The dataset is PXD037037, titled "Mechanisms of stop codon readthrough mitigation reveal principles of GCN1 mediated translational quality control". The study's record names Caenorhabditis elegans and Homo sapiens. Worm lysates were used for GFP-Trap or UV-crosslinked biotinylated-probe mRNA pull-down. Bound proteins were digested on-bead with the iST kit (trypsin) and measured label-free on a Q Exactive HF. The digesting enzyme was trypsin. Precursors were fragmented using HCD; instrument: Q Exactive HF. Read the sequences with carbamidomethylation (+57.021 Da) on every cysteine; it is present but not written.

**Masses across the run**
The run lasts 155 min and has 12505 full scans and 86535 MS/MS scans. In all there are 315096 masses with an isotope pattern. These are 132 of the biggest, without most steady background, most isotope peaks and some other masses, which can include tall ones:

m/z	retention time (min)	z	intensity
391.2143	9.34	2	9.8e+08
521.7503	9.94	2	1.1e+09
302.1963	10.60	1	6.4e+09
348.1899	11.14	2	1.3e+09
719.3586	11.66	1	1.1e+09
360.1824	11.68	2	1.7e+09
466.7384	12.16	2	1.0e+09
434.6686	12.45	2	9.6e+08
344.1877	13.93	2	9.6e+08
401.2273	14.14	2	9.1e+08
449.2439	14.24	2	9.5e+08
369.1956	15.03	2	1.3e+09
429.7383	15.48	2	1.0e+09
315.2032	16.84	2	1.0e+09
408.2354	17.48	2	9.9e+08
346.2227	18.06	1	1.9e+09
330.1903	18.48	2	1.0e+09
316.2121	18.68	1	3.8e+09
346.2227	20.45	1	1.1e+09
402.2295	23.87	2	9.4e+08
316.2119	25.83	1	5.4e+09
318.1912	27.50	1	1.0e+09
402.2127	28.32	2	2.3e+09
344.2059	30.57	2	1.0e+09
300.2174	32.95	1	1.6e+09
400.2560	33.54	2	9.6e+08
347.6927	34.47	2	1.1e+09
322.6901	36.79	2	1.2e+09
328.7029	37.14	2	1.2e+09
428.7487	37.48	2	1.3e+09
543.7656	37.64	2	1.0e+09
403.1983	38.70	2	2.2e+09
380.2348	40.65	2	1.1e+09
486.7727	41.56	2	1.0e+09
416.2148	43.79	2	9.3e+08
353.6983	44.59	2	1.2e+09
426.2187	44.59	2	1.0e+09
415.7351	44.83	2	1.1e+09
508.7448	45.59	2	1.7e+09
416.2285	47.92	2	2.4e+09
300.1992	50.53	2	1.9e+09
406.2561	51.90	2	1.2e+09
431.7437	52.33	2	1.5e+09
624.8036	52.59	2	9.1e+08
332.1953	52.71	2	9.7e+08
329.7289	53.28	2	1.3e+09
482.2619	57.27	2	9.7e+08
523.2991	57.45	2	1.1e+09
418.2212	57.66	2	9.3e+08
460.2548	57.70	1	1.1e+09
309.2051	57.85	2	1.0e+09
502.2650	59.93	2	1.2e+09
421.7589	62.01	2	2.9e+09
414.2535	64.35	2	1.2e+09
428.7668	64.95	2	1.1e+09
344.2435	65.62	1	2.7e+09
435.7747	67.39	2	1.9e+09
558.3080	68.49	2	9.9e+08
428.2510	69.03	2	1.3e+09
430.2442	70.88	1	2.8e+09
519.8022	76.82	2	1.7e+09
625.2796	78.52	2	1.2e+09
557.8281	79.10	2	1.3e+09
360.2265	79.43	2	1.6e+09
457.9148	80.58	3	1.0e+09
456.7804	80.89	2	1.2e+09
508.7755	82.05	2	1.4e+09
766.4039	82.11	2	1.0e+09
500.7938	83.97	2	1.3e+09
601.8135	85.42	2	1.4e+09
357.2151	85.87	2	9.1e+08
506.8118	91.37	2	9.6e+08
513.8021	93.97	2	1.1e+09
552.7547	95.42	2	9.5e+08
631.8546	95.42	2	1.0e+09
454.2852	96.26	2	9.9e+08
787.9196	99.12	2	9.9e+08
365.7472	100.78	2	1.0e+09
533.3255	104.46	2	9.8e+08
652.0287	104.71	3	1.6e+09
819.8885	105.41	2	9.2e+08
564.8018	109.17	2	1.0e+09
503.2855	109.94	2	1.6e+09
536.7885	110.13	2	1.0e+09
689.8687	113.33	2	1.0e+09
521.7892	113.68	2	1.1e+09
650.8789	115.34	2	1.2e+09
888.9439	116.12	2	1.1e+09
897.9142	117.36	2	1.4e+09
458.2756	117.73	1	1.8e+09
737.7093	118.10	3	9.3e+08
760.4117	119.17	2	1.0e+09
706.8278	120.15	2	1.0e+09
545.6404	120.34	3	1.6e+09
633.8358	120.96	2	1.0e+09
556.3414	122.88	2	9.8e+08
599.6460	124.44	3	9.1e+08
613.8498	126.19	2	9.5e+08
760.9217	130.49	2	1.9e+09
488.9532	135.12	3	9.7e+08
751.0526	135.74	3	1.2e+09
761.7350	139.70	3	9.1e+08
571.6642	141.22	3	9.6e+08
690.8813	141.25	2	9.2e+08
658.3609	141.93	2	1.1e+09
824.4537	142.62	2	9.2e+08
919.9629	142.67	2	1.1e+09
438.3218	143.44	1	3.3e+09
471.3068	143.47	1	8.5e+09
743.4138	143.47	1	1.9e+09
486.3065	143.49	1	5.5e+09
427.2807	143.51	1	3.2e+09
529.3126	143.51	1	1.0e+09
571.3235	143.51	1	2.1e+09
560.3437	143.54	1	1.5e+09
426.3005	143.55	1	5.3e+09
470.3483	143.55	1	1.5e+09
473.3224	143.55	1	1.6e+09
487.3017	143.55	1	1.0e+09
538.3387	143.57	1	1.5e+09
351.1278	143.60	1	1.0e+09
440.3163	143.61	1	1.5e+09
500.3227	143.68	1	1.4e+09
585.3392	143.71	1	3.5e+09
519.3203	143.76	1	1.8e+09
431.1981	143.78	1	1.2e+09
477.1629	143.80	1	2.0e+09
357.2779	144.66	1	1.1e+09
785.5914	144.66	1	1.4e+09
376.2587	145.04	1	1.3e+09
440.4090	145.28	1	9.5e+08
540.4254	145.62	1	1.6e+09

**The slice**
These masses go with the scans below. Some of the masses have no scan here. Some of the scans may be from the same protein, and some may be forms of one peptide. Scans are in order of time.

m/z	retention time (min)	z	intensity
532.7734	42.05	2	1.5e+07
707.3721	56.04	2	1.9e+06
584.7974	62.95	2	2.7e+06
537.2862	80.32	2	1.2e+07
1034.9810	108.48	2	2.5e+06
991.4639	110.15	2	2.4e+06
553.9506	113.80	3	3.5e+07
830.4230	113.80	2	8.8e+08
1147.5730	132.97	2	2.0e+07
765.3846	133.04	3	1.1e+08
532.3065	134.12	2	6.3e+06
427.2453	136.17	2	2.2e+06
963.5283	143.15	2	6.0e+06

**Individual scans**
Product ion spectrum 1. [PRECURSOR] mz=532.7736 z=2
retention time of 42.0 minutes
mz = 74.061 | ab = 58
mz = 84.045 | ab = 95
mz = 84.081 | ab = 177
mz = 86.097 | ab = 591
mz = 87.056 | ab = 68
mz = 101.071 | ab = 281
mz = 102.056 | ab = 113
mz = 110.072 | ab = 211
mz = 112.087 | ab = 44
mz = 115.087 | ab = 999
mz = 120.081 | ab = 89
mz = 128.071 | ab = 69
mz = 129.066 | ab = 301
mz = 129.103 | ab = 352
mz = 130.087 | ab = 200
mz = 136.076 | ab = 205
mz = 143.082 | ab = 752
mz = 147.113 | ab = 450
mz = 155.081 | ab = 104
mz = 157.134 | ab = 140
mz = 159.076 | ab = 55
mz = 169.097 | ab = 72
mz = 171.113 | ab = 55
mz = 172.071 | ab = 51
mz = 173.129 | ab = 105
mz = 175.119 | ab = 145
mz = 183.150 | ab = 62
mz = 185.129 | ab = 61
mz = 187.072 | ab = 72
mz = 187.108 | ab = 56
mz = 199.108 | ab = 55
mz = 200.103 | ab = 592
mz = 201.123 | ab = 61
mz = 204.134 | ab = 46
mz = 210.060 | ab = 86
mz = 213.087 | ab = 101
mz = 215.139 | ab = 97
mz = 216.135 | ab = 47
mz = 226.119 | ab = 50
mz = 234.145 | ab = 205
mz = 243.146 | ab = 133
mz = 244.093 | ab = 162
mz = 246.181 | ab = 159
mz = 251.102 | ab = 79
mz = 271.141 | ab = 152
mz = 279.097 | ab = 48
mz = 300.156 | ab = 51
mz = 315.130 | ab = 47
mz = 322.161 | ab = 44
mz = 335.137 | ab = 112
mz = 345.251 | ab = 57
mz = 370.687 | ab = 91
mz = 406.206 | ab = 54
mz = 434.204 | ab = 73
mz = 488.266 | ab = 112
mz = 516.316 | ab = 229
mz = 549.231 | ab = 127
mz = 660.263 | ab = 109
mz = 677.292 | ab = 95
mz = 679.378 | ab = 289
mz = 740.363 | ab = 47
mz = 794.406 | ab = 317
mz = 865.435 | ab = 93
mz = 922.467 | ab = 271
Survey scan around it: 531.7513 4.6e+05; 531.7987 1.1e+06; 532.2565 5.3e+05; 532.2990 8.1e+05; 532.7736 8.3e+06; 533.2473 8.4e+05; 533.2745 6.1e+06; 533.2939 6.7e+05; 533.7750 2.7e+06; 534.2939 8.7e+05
Fragment annotation: y1 +K at 147.113, y2 +V at 246.181, y3 +V at 345.251, y5 +GN at 516.316, y6 +Y at 679.378, y7 +D at 794.406, y8 +A at 865.435, y9 +G at 922.467, b2 +AA at 143.082, b3 +G at 200.103, b4 +A at 271.141, b6 +DY at 549.231, y1-H2O at 129.103, y1-NH3 at 130.087, a2 at 115.087, a4 at 243.146, internal AG-CO at 101.071, internal AG at 129.066, internal AD-CO at 159.076, internal GN at 172.071, internal AD at 187.072, internal GAD at 244.093, internal DY-CO at 251.102, internal DY at 279.097, internal AGAD at 315.130, internal YGN at 335.137, internal YGNV at 434.204, immonium K-NH3 at 84.081, immonium N at 87.056, immonium Y at 136.076
Matches: {"AAGADYGNVVK": "99%"}
From: RutC family protein C23G10.2 (C23G10.2, Q10121)

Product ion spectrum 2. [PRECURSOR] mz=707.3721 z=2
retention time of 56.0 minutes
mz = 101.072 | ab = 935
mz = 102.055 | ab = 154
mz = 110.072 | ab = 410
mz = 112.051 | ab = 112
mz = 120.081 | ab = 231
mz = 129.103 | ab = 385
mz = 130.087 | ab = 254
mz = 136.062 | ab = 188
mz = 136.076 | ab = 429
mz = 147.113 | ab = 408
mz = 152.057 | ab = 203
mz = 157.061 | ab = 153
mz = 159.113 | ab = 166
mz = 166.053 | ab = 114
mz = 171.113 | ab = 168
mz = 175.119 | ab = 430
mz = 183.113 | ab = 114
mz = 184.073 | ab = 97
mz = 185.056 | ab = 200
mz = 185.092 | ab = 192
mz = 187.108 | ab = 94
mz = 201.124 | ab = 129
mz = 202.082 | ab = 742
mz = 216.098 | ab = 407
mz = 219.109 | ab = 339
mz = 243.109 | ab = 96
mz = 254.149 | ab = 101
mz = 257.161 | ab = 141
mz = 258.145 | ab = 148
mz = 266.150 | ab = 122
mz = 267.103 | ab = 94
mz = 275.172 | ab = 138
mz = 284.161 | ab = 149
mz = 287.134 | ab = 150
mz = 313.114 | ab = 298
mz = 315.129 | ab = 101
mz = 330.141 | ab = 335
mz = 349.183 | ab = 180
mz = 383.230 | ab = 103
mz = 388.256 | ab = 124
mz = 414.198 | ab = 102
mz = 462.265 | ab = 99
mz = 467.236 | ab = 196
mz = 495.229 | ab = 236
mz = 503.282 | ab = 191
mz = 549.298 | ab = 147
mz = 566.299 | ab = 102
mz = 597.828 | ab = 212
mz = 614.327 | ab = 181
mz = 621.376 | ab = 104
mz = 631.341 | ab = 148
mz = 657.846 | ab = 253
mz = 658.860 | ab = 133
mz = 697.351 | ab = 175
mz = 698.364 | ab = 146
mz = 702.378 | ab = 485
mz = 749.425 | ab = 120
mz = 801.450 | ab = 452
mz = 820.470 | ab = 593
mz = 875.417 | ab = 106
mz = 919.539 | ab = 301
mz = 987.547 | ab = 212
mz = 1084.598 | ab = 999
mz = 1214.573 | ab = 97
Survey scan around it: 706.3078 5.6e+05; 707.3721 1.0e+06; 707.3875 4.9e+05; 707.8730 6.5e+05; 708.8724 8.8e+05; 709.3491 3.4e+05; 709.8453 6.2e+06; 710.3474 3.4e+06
Fragment annotation: y1 +K at 147.113, y2 +Q at 275.172, y3 +I at 388.256, y4 +D at 503.282, y5 +Q at 631.341, y6 +A at 702.378, y7 +V at 801.450, y9 +SV at 987.547, y10 +P at 1084.598, b2 +SN at 202.082, b3 +Q at 330.141, y1-H2O at 129.103, y1-NH3 at 130.087, y2-H2O at 257.161, y2-NH3 at 258.145, y11-H2O++ at 597.828, b2-H2O at 184.073, b2-NH3 at 185.056, b3-NH3 at 313.114, parent-H2O++ at 698.364, internal PSV-H2O at 266.150, internal PSV at 284.161, internal AQD at 315.129, internal PSVV at 383.230, internal VAQD at 414.198, immonium Q at 101.072
Matches: {"SNQPSVVAQDIQK": "99%"}
From: Reelin domain-containing protein (C23H5.8, H2KYX9)
Further peaks fit a co-eluting peptide: VSGGGHVAQIYAVR, 2+, precursor 707.39. Ions: y1 at 175.119, b2 at 187.108, b6 at 495.229, y5 at 621.376, y7 at 820.470, y8 at 919.539

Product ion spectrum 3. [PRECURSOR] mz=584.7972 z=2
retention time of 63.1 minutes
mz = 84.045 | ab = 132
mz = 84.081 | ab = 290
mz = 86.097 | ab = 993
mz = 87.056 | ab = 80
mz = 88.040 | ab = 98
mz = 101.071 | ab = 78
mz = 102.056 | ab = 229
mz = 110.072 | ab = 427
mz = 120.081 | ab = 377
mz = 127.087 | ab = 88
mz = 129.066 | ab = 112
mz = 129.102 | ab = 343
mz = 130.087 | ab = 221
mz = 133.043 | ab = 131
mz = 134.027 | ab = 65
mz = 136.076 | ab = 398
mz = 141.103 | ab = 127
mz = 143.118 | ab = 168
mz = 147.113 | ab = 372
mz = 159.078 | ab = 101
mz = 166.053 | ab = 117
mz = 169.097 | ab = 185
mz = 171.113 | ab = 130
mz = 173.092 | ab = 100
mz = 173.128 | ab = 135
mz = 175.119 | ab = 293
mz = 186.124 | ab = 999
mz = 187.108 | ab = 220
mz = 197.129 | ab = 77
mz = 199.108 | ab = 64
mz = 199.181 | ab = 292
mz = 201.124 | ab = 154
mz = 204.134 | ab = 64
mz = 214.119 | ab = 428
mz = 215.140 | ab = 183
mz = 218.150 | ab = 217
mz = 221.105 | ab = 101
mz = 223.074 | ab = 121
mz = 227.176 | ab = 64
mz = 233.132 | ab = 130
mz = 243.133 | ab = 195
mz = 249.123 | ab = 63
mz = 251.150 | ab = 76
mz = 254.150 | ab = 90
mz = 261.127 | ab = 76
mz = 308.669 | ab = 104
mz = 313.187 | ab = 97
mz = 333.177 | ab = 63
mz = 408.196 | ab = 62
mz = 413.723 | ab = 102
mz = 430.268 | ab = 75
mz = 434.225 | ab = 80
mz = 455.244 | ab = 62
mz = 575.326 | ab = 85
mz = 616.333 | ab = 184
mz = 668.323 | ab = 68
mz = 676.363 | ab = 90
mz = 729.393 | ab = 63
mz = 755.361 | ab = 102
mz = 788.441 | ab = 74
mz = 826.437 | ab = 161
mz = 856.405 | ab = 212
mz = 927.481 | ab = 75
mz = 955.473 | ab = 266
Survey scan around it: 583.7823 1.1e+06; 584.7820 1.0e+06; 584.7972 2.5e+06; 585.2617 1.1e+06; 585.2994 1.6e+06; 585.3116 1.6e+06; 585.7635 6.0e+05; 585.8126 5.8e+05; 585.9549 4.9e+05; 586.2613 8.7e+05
Fragment annotation: y1 +K at 147.113, y2 +A at 218.150, y3 +D at 333.177, y4 +T at 434.225, y6 +SF at 668.323, y7 +S at 755.361, y8 +T at 856.405, y9 +V at 955.473, b2 +NV at 214.119, b3 +V at 313.187, y1-H2O at 129.102, y1-NH3 at 130.087, y2-NH3 at 201.124, a1 at 87.056, a2 at 186.124, immonium K-NH3 at 84.081, immonium D at 88.040, immonium F at 120.081
Matches: {"NVVTSSFTDAK": "99%"}
From: Protein containing ALS2cr12 (ALS2CR12) signature (pals-29, O45859)

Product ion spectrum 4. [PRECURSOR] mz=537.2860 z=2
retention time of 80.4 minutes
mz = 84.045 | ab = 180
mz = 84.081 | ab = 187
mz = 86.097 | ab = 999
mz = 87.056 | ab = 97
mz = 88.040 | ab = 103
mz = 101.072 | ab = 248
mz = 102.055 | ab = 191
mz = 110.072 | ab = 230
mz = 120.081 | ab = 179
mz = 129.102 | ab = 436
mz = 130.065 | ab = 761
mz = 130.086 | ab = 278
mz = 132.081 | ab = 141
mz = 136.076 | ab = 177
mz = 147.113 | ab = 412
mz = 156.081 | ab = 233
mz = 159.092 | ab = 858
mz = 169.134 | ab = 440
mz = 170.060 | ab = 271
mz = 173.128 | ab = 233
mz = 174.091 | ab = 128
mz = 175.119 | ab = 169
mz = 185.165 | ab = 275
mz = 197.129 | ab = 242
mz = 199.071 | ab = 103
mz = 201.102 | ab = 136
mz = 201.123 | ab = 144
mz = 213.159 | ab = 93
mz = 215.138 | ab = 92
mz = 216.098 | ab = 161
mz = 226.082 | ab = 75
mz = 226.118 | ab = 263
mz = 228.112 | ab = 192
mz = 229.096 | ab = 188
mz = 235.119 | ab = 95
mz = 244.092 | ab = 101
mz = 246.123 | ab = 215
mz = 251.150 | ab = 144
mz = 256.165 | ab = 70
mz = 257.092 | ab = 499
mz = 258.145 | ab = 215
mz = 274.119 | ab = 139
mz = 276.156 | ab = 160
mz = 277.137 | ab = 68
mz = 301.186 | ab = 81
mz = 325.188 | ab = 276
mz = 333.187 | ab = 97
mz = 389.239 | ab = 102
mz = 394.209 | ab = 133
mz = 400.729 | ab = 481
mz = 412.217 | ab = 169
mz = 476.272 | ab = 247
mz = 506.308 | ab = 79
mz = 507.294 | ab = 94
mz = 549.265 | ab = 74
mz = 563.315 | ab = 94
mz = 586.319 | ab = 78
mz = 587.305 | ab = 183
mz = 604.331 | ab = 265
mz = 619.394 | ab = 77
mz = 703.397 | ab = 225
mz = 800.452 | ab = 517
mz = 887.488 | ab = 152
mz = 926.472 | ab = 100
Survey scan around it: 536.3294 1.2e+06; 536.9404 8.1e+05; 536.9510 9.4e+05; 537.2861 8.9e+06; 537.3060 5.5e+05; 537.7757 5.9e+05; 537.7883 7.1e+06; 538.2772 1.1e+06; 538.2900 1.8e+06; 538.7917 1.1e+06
Fragment annotation: y1 +K at 147.113, y2 +E at 276.156, y3 +I at 389.239, y4 +S at 476.272, y5 +Q at 604.331, y6 +V at 703.397, y7 +P at 800.452, y7++ at 400.729, y8 +S at 887.488, b2 +WS at 274.119, y1-H2O at 129.102, y1-NH3 at 130.086, y2-H2O at 258.145, y5-H2O at 586.319, y5-NH3 at 587.305, a2 at 246.123, internal PVQ at 325.188, internal SPVQ at 412.217, immonium E-H2O at 84.045, immonium K-NH3 at 84.081, immonium L/I at 86.097, immonium Q at 101.072, immonium E at 102.055, immonium W at 159.092
Matches: {"WSPVQSIEK": "99%"}
From: Ubiquitin-conjugating enzyme E2 G2 (ubc-14, Q9U1Q1)

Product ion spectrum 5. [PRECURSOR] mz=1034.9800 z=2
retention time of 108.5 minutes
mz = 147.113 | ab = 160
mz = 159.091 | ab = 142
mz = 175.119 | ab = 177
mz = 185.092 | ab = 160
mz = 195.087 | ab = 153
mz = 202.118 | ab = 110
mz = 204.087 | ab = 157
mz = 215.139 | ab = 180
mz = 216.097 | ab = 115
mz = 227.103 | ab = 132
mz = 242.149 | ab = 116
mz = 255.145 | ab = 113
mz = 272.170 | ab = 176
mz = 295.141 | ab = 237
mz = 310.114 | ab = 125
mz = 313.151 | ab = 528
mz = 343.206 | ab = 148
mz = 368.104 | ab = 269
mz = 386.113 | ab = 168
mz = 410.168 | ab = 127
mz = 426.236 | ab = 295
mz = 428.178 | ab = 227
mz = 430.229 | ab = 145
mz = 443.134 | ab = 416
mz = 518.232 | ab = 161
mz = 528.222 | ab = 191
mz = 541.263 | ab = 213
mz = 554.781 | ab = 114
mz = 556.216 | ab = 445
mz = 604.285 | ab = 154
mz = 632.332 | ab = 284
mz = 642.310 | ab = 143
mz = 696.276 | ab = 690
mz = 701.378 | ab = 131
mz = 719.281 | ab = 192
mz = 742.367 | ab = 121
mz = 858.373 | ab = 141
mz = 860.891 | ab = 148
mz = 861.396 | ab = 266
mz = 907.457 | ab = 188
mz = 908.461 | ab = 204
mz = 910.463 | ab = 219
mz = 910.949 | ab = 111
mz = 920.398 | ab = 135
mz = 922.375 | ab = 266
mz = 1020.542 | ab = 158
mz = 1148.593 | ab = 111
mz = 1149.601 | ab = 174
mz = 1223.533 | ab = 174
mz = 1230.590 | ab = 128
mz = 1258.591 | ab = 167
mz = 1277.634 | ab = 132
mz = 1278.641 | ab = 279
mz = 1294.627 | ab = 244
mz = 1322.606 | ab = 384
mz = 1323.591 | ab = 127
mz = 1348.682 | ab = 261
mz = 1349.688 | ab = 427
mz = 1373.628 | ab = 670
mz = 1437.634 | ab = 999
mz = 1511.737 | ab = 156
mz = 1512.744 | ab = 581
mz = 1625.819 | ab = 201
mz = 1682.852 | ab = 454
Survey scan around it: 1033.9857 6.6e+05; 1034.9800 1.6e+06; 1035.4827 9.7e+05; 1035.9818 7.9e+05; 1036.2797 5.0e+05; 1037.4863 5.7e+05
Fragment annotation: y6 at 632.332, b5 at 696.276, b7 +PE at 922.375, b10 +IST at 1223.533, b11 +V at 1322.606, b12 +D at 1437.634, y4-H2O at 430.229, b7-CH4SO at 858.373, b12-CH4SO at 1373.628
Matches: {"RDNYM(ox)PEISTVDPSQLTS": "75%", "something else": "25%"}
From: Small ribosomal subunit protein eS17 (rps-17, O01692), if the peptide is right

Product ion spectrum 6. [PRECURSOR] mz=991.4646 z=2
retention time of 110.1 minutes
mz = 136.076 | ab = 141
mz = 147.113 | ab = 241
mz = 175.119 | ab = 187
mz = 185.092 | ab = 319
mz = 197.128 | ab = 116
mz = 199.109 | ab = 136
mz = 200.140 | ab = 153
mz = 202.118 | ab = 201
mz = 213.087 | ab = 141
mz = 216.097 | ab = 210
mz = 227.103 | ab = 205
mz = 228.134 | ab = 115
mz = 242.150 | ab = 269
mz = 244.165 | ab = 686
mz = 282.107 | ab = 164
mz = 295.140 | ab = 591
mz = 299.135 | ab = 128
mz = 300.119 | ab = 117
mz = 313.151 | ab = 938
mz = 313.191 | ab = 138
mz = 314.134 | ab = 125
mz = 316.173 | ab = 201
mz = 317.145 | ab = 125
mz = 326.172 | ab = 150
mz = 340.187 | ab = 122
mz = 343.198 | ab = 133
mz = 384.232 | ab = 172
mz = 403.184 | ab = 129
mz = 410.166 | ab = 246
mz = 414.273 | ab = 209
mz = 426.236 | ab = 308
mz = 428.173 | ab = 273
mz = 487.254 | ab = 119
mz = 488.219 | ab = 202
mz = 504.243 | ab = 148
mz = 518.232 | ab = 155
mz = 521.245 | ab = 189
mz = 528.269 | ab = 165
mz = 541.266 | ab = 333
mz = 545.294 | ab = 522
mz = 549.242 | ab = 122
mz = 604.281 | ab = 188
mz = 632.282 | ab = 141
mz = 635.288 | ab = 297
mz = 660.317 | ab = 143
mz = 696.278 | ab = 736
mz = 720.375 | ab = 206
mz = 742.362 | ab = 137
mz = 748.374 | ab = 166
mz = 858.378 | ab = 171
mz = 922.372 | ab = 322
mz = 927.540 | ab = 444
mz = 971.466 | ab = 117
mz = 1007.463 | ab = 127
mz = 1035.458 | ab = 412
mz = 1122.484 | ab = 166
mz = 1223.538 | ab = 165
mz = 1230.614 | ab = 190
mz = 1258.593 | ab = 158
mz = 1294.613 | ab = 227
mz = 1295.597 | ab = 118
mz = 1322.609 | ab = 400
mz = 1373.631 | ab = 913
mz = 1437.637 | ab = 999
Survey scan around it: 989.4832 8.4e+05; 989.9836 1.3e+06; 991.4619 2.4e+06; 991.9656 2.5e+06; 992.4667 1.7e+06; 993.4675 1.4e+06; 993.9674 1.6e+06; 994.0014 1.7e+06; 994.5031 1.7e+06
Fragment annotation: y5 at 545.294, y6 +D at 660.317, b4 at 549.242, b5 +M(ox) at 696.278, b7 +PE at 922.372, b8 +I at 1035.458, b8++ at 518.232, b9 +S at 1122.484, b10 +T at 1223.538, b11 +V at 1322.609, b12 +D at 1437.637, y3-H2O at 343.198, y5-NH3 at 528.269, y7-NH3 at 742.362, b5-CH4SO at 632.282, b7-CH4SO at 858.378, b12-CH4SO at 1373.631, a4 at 521.245, a8 at 1007.463, a11 at 1294.613, internal DPS-H2O at 282.107, internal PSQ-H2O at 295.140, internal DPS at 300.119, internal PSQ at 313.151, internal PEI at 340.187, internal STVD at 403.184, internal PSQL at 426.236, immonium Y at 136.076
Matches: {"RDNYM(ox)PEISTVDPSQLT": "99%"}
From: Small ribosomal subunit protein eS17 (rps-17, O01692)

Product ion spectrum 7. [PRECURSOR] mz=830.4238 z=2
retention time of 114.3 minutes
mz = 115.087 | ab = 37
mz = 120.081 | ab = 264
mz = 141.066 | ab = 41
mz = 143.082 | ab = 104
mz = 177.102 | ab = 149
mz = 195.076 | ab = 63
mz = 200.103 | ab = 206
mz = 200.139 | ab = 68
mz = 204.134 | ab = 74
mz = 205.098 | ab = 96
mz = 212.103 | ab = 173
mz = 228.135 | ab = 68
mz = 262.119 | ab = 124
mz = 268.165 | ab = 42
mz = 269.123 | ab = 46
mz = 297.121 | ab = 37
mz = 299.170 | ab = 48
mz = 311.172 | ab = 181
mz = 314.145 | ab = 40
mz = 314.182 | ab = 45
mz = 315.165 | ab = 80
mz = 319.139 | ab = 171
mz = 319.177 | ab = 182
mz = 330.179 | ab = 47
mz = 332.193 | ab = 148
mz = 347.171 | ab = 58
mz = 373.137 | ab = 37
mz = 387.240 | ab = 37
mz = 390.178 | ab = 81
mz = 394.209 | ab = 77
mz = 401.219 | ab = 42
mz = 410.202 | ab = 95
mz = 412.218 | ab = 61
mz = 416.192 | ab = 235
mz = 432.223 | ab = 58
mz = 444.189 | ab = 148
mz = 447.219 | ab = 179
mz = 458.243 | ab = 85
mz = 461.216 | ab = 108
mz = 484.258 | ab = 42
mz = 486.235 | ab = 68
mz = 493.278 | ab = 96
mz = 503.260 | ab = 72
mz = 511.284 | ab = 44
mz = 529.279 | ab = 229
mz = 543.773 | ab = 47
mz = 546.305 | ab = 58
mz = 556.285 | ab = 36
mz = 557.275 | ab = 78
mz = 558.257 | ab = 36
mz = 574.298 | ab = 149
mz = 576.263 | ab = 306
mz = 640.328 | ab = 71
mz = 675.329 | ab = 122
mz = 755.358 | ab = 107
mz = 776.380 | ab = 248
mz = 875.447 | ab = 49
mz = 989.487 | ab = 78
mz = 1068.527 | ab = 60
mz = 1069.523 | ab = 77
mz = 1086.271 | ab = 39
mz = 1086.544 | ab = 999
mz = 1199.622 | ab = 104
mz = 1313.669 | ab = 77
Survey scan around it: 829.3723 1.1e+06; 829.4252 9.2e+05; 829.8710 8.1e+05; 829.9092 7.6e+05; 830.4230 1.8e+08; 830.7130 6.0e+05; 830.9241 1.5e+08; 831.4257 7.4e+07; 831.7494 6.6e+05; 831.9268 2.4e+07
Fragment annotation: y2 +GK at 204.134, y3 +Q at 332.193, y4 +D at 447.219, y5 +E at 576.263, y6 +V at 675.329, y7 +T at 776.380, y8 +V at 875.447, y9 +N at 989.487, y10 +P at 1086.544, y10++ at 543.773, y11 +L at 1199.622, y12 +N at 1313.669, b2 +AA at 143.082, b3 +G at 200.103, b4 +F at 347.171, b5 +N at 461.216, b6 +L at 574.298, y3-H2O at 314.182, y3-NH3 at 315.165, y5-H2O at 558.257, y10-H2O at 1068.527, y10-NH3 at 1069.523, b5-NH3 at 444.189, b6-H2O at 556.285, b6-NH3 at 557.275, a2 at 115.087, a4 at 319.177, a6 at 546.305, internal GF-CO at 177.102, internal NL-CO at 200.139, internal GF at 205.098, internal PN at 212.103, internal NL at 228.135, internal FN at 262.119, internal PNV at 311.172, internal GFN at 319.139, internal EDQ at 373.137, internal AGFN at 390.178, internal PNVT at 412.218, internal GFNL at 432.223, internal PNVTV at 511.284, internal PNVTVE at 640.328, immonium F at 120.081
Matches: {"AAGFNLPNVTVEDQGK": "99%"}
From: Small ribosomal subunit protein eS17 (rps-17, O01692)

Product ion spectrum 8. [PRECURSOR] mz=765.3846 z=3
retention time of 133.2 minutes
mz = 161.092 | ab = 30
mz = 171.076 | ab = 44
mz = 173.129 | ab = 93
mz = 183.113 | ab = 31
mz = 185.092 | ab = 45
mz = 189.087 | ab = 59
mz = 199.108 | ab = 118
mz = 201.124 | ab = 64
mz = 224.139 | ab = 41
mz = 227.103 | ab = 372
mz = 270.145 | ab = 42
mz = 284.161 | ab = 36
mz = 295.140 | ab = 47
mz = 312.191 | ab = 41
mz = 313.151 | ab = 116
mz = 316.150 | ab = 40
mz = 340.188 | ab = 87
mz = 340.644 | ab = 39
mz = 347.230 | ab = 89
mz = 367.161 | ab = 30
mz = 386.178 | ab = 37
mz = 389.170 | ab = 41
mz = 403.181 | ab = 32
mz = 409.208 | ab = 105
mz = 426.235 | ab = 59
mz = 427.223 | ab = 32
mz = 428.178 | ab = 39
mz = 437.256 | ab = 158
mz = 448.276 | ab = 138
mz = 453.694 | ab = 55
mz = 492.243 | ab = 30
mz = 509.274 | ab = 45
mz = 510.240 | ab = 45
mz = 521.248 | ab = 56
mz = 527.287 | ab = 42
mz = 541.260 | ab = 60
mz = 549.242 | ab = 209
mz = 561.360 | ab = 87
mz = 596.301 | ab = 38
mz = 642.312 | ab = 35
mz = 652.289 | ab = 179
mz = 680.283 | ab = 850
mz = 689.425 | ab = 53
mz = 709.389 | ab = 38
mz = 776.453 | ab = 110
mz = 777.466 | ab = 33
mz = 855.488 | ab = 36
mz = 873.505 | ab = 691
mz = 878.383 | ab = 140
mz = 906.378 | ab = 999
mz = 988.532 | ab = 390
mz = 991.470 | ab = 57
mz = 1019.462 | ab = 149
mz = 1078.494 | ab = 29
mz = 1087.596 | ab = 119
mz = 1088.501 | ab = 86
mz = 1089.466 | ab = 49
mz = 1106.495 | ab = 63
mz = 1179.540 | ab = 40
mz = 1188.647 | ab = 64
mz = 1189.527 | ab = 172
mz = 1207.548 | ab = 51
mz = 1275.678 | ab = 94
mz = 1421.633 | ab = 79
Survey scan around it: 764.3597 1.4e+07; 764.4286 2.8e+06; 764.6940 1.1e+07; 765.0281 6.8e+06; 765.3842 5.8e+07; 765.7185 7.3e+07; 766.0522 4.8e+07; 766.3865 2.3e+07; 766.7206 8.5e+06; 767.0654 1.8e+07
Fragment annotation: y3 +SIK at 347.230, y4 +T at 448.276, y5 +L at 561.360, y6 +Q at 689.425, y7 +S at 776.453, y8 +P at 873.505, y8++ at 437.256, y9 +D at 988.532, y10 +V at 1087.596, y11 +T at 1188.647, y12 +S at 1275.678, b3 +RDN at 386.178, b4 +Y at 549.242, b5 +M at 680.283, b5++ at 340.644, b6++ +P at 389.170, b7 +E at 906.378, b7++ at 453.694, b8 +I at 1019.462, b8++ at 510.240, b9 +S at 1106.495, b10 +T at 1207.548, b12 +VD at 1421.633, y8-H2O at 855.488, b9-NH3 at 1089.466, b10-H2O at 1189.527, a4 at 521.248, a5 at 652.289, a7 at 878.383, a8 at 991.470, a9 at 1078.494, a10 at 1179.540, internal ST-CO at 161.092, internal ST-H2O at 171.076, internal IS-CO at 173.129, internal IS-H2O at 183.113, internal PS at 185.092, internal ST at 189.087, internal PE-CO at 199.108, internal IS at 201.124, internal PE at 227.103, internal PSQ-H2O at 295.140, internal PSQ at 313.151, internal TVD at 316.150, internal PEI at 340.188, internal STVD at 403.181, internal PSQL at 426.235, internal DPSQ at 428.178
Matches: {"RDNYMPEISTVDPSQLTSIK": "99%"}
From: Small ribosomal subunit protein eS17 (rps-17, O01692)

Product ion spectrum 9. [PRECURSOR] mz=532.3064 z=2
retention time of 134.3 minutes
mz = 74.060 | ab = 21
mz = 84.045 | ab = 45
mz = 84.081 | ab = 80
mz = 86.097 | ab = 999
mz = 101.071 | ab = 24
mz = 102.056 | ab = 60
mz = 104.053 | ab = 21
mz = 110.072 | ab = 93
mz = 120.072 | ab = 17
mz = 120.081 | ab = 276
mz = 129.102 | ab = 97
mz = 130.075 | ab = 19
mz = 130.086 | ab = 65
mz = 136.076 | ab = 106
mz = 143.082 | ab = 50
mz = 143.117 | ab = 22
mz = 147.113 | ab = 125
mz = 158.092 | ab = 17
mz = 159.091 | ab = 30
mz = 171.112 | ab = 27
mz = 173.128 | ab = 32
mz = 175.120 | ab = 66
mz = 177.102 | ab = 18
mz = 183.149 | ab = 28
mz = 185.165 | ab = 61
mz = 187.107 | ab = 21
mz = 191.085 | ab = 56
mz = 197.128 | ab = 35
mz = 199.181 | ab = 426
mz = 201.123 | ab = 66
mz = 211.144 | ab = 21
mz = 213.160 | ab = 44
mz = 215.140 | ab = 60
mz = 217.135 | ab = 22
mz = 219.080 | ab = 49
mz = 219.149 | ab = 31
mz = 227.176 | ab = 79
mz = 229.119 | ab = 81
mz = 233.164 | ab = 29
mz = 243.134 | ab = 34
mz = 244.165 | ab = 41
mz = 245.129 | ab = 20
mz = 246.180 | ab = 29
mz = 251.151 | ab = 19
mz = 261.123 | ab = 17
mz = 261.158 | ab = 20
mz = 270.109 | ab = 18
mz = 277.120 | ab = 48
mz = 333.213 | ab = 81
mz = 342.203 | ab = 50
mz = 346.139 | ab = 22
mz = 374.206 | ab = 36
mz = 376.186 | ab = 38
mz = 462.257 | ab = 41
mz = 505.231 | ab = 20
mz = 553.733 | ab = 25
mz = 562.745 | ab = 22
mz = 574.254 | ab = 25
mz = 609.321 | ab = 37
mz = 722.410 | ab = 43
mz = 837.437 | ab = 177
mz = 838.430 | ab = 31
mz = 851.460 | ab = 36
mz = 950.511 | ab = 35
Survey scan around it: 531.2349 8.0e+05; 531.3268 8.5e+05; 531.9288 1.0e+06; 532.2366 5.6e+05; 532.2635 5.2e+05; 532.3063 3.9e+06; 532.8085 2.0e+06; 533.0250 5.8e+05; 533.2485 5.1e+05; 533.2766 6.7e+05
Fragment annotation: y1 +K at 147.113, y2 +V at 246.180, y3 +S at 333.213, y4 +E at 462.257, y5 +F at 609.321, y6 +L at 722.410, y7 +D at 837.437, y8 +I at 950.511, b2 +LI at 227.176, b3 +D at 342.203, y1-H2O at 129.102, y1-NH3 at 130.086, a2 at 199.181, internal SV at 187.107, internal ID-CO at 201.123, internal ID at 229.119, internal LF-CO at 233.164, internal LF at 261.158, internal FE at 277.120, internal DLF at 376.186, internal DLFE at 505.231, immonium E-H2O at 84.045, immonium K-NH3 at 84.081, immonium L/I at 86.097, immonium E at 102.056, immonium F at 120.081
Matches: {"LIDLFESVK": "99%"}
From: Protein containing ALS2cr12 (ALS2CR12) signature (pals-29, O45859)

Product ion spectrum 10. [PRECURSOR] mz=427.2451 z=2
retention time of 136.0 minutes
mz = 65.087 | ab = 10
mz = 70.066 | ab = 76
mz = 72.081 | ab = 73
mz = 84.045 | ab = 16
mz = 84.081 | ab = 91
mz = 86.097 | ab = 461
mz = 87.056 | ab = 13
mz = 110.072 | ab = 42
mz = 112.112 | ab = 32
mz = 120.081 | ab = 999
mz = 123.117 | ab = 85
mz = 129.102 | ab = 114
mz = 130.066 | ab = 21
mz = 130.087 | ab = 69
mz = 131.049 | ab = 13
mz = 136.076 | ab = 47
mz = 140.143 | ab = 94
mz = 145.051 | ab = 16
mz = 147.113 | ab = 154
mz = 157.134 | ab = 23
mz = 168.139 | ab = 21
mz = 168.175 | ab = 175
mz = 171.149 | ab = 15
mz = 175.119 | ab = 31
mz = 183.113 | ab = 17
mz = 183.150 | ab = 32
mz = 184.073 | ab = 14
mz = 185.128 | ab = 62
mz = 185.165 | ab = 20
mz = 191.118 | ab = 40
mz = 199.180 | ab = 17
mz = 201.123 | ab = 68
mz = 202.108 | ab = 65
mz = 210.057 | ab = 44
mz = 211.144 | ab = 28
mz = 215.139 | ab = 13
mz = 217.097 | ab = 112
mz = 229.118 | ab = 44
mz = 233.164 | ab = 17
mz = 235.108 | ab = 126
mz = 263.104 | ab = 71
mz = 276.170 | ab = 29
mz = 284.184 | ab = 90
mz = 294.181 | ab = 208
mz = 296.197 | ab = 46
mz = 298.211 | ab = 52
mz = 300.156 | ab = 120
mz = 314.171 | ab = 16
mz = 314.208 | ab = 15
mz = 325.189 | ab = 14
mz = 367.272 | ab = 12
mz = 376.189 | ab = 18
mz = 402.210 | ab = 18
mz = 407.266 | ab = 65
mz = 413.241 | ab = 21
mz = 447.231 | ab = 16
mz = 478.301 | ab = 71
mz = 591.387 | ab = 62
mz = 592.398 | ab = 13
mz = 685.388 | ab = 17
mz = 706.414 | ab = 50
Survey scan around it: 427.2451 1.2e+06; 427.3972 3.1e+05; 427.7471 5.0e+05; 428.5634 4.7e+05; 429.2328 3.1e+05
Fragment annotation: y1 +K at 147.113, y2 +F at 294.181, y3 +L at 407.266, y4 +A at 478.301, y5 +L at 591.387, y5++ at 296.197, y6 +D at 706.414, b2 +FD at 263.104, b3 +L at 376.189, y1-H2O at 129.102, y1-NH3 at 130.087, y2-H2O at 276.170, a2 at 235.108, internal LA-CO at 157.134, internal LA at 185.128, internal DL-CO at 201.123, internal DL at 229.118, internal LAL at 298.211, internal DLA at 300.156, internal DLAL at 413.241, immonium K-NH3 at 84.081, immonium L/I at 86.097, immonium F at 120.081
Matches: {"FDLALFK": "99%"}
From: Anion transporter ABTS-2 (abts-2, G5EGB9)

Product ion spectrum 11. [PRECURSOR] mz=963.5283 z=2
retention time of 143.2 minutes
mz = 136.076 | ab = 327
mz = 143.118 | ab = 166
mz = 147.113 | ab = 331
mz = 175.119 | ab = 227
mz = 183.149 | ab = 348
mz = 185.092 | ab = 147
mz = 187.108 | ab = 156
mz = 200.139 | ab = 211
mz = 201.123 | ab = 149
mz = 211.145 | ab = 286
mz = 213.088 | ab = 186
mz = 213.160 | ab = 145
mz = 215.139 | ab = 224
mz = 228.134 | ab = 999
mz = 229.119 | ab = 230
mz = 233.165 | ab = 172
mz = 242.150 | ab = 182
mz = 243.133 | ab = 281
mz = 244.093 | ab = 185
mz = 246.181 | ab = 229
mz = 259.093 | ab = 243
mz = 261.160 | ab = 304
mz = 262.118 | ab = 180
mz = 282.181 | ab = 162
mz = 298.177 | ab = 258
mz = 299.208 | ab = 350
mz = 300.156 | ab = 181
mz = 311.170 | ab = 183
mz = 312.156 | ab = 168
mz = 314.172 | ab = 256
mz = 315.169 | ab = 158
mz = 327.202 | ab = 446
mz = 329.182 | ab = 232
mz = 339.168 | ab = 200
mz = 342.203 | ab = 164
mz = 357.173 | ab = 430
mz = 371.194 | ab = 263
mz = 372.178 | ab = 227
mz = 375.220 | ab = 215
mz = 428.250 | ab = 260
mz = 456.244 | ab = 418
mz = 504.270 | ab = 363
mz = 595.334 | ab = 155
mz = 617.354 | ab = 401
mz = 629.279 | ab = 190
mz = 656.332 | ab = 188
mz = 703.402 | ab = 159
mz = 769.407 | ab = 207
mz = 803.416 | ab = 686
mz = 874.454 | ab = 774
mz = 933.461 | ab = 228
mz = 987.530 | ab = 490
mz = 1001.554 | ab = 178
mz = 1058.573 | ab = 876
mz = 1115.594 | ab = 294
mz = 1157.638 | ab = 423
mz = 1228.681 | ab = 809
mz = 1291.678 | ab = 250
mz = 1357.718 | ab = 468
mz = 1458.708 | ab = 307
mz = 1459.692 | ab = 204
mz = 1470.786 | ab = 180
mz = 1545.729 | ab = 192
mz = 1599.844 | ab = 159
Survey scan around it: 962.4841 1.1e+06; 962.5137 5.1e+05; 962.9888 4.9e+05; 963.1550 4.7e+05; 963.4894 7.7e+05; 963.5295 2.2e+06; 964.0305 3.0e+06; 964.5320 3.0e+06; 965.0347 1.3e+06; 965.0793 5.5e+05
Fragment annotation: y1 +K at 147.113, y2 +V at 246.181, y3 +E at 375.220, y4 +E at 504.270, y5 +I at 617.354, y7 +GE at 803.416, y8 +A at 874.454, y9 +I at 987.530, y10 +A at 1058.573, y11 +V at 1157.638, y12 +A at 1228.681, y13 +E at 1357.718, y14 +I at 1470.786, y15 +E at 1599.844, b3 +GGL at 228.134, b4 +V at 327.202, b5 +E at 456.244, b8 +IEA at 769.407, b14-H2O at 1291.678, a3 at 200.139, a4 at 299.208, a5 at 428.250, internal VE-CO at 201.123, internal LV at 213.160, internal EI-CO at 215.139, internal VE at 229.119, internal AVA at 242.150, internal EI at 243.133, internal EE at 259.093, internal EAV at 300.156, internal IEA at 314.172, internal LVE at 342.203, internal EAVA at 371.194, internal EIE at 372.178
Matches: {"GGLVEIEAVAIAGEIEEVK": "99%"}
From: RutC family protein C23G10.2 (C23G10.2, Q10121)

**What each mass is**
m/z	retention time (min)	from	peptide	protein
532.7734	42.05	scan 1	AAGADYGNVVK	C23G10.2
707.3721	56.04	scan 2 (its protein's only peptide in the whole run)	SNQPSVVAQDIQK	C23H5.8 (rests on one peptide)
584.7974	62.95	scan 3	NVVTSSFTDAK	pals-29
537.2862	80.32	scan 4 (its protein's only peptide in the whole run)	WSPVQSIEK	ubc-14 (rests on one peptide)
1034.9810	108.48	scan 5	RDNYM(ox)PEISTVDPSQLTS (uncertain)	rps-17, if the peptide is right
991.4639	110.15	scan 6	RDNYM(ox)PEISTVDPSQLT	rps-17
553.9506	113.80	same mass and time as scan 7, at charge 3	AAGFNLPNVTVEDQGK	rps-17
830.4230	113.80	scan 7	AAGFNLPNVTVEDQGK	rps-17
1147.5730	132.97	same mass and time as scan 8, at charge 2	RDNYMPEISTVDPSQLTSIK	rps-17
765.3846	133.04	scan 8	RDNYMPEISTVDPSQLTSIK	rps-17
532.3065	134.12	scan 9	LIDLFESVK	pals-29
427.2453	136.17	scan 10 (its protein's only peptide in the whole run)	FDLALFK	abts-2 (rests on one peptide)
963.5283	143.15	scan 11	GGLVEIEAVAIAGEIEEVK	C23G10.2

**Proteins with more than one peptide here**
- Scans 1 and 11: 2 peptides of RutC family protein C23G10.2 (C23G10.2, Q10121). These scans cover residues 102-112 and 152-170 of its 171 residues.
- Scans 3 and 9: 2 peptides of Protein containing ALS2cr12 (ALS2CR12) signature (pals-29, O45859). These scans cover residues 265-273 and 324-334 of its 418 residues.
- Scans 6, 7 and 8: 3 peptides of Small ribosomal subunit protein eS17 (rps-17, O01692). These scans cover residues 81-100 and 111-126 of its 130 residues. Scan 5 may belong here too.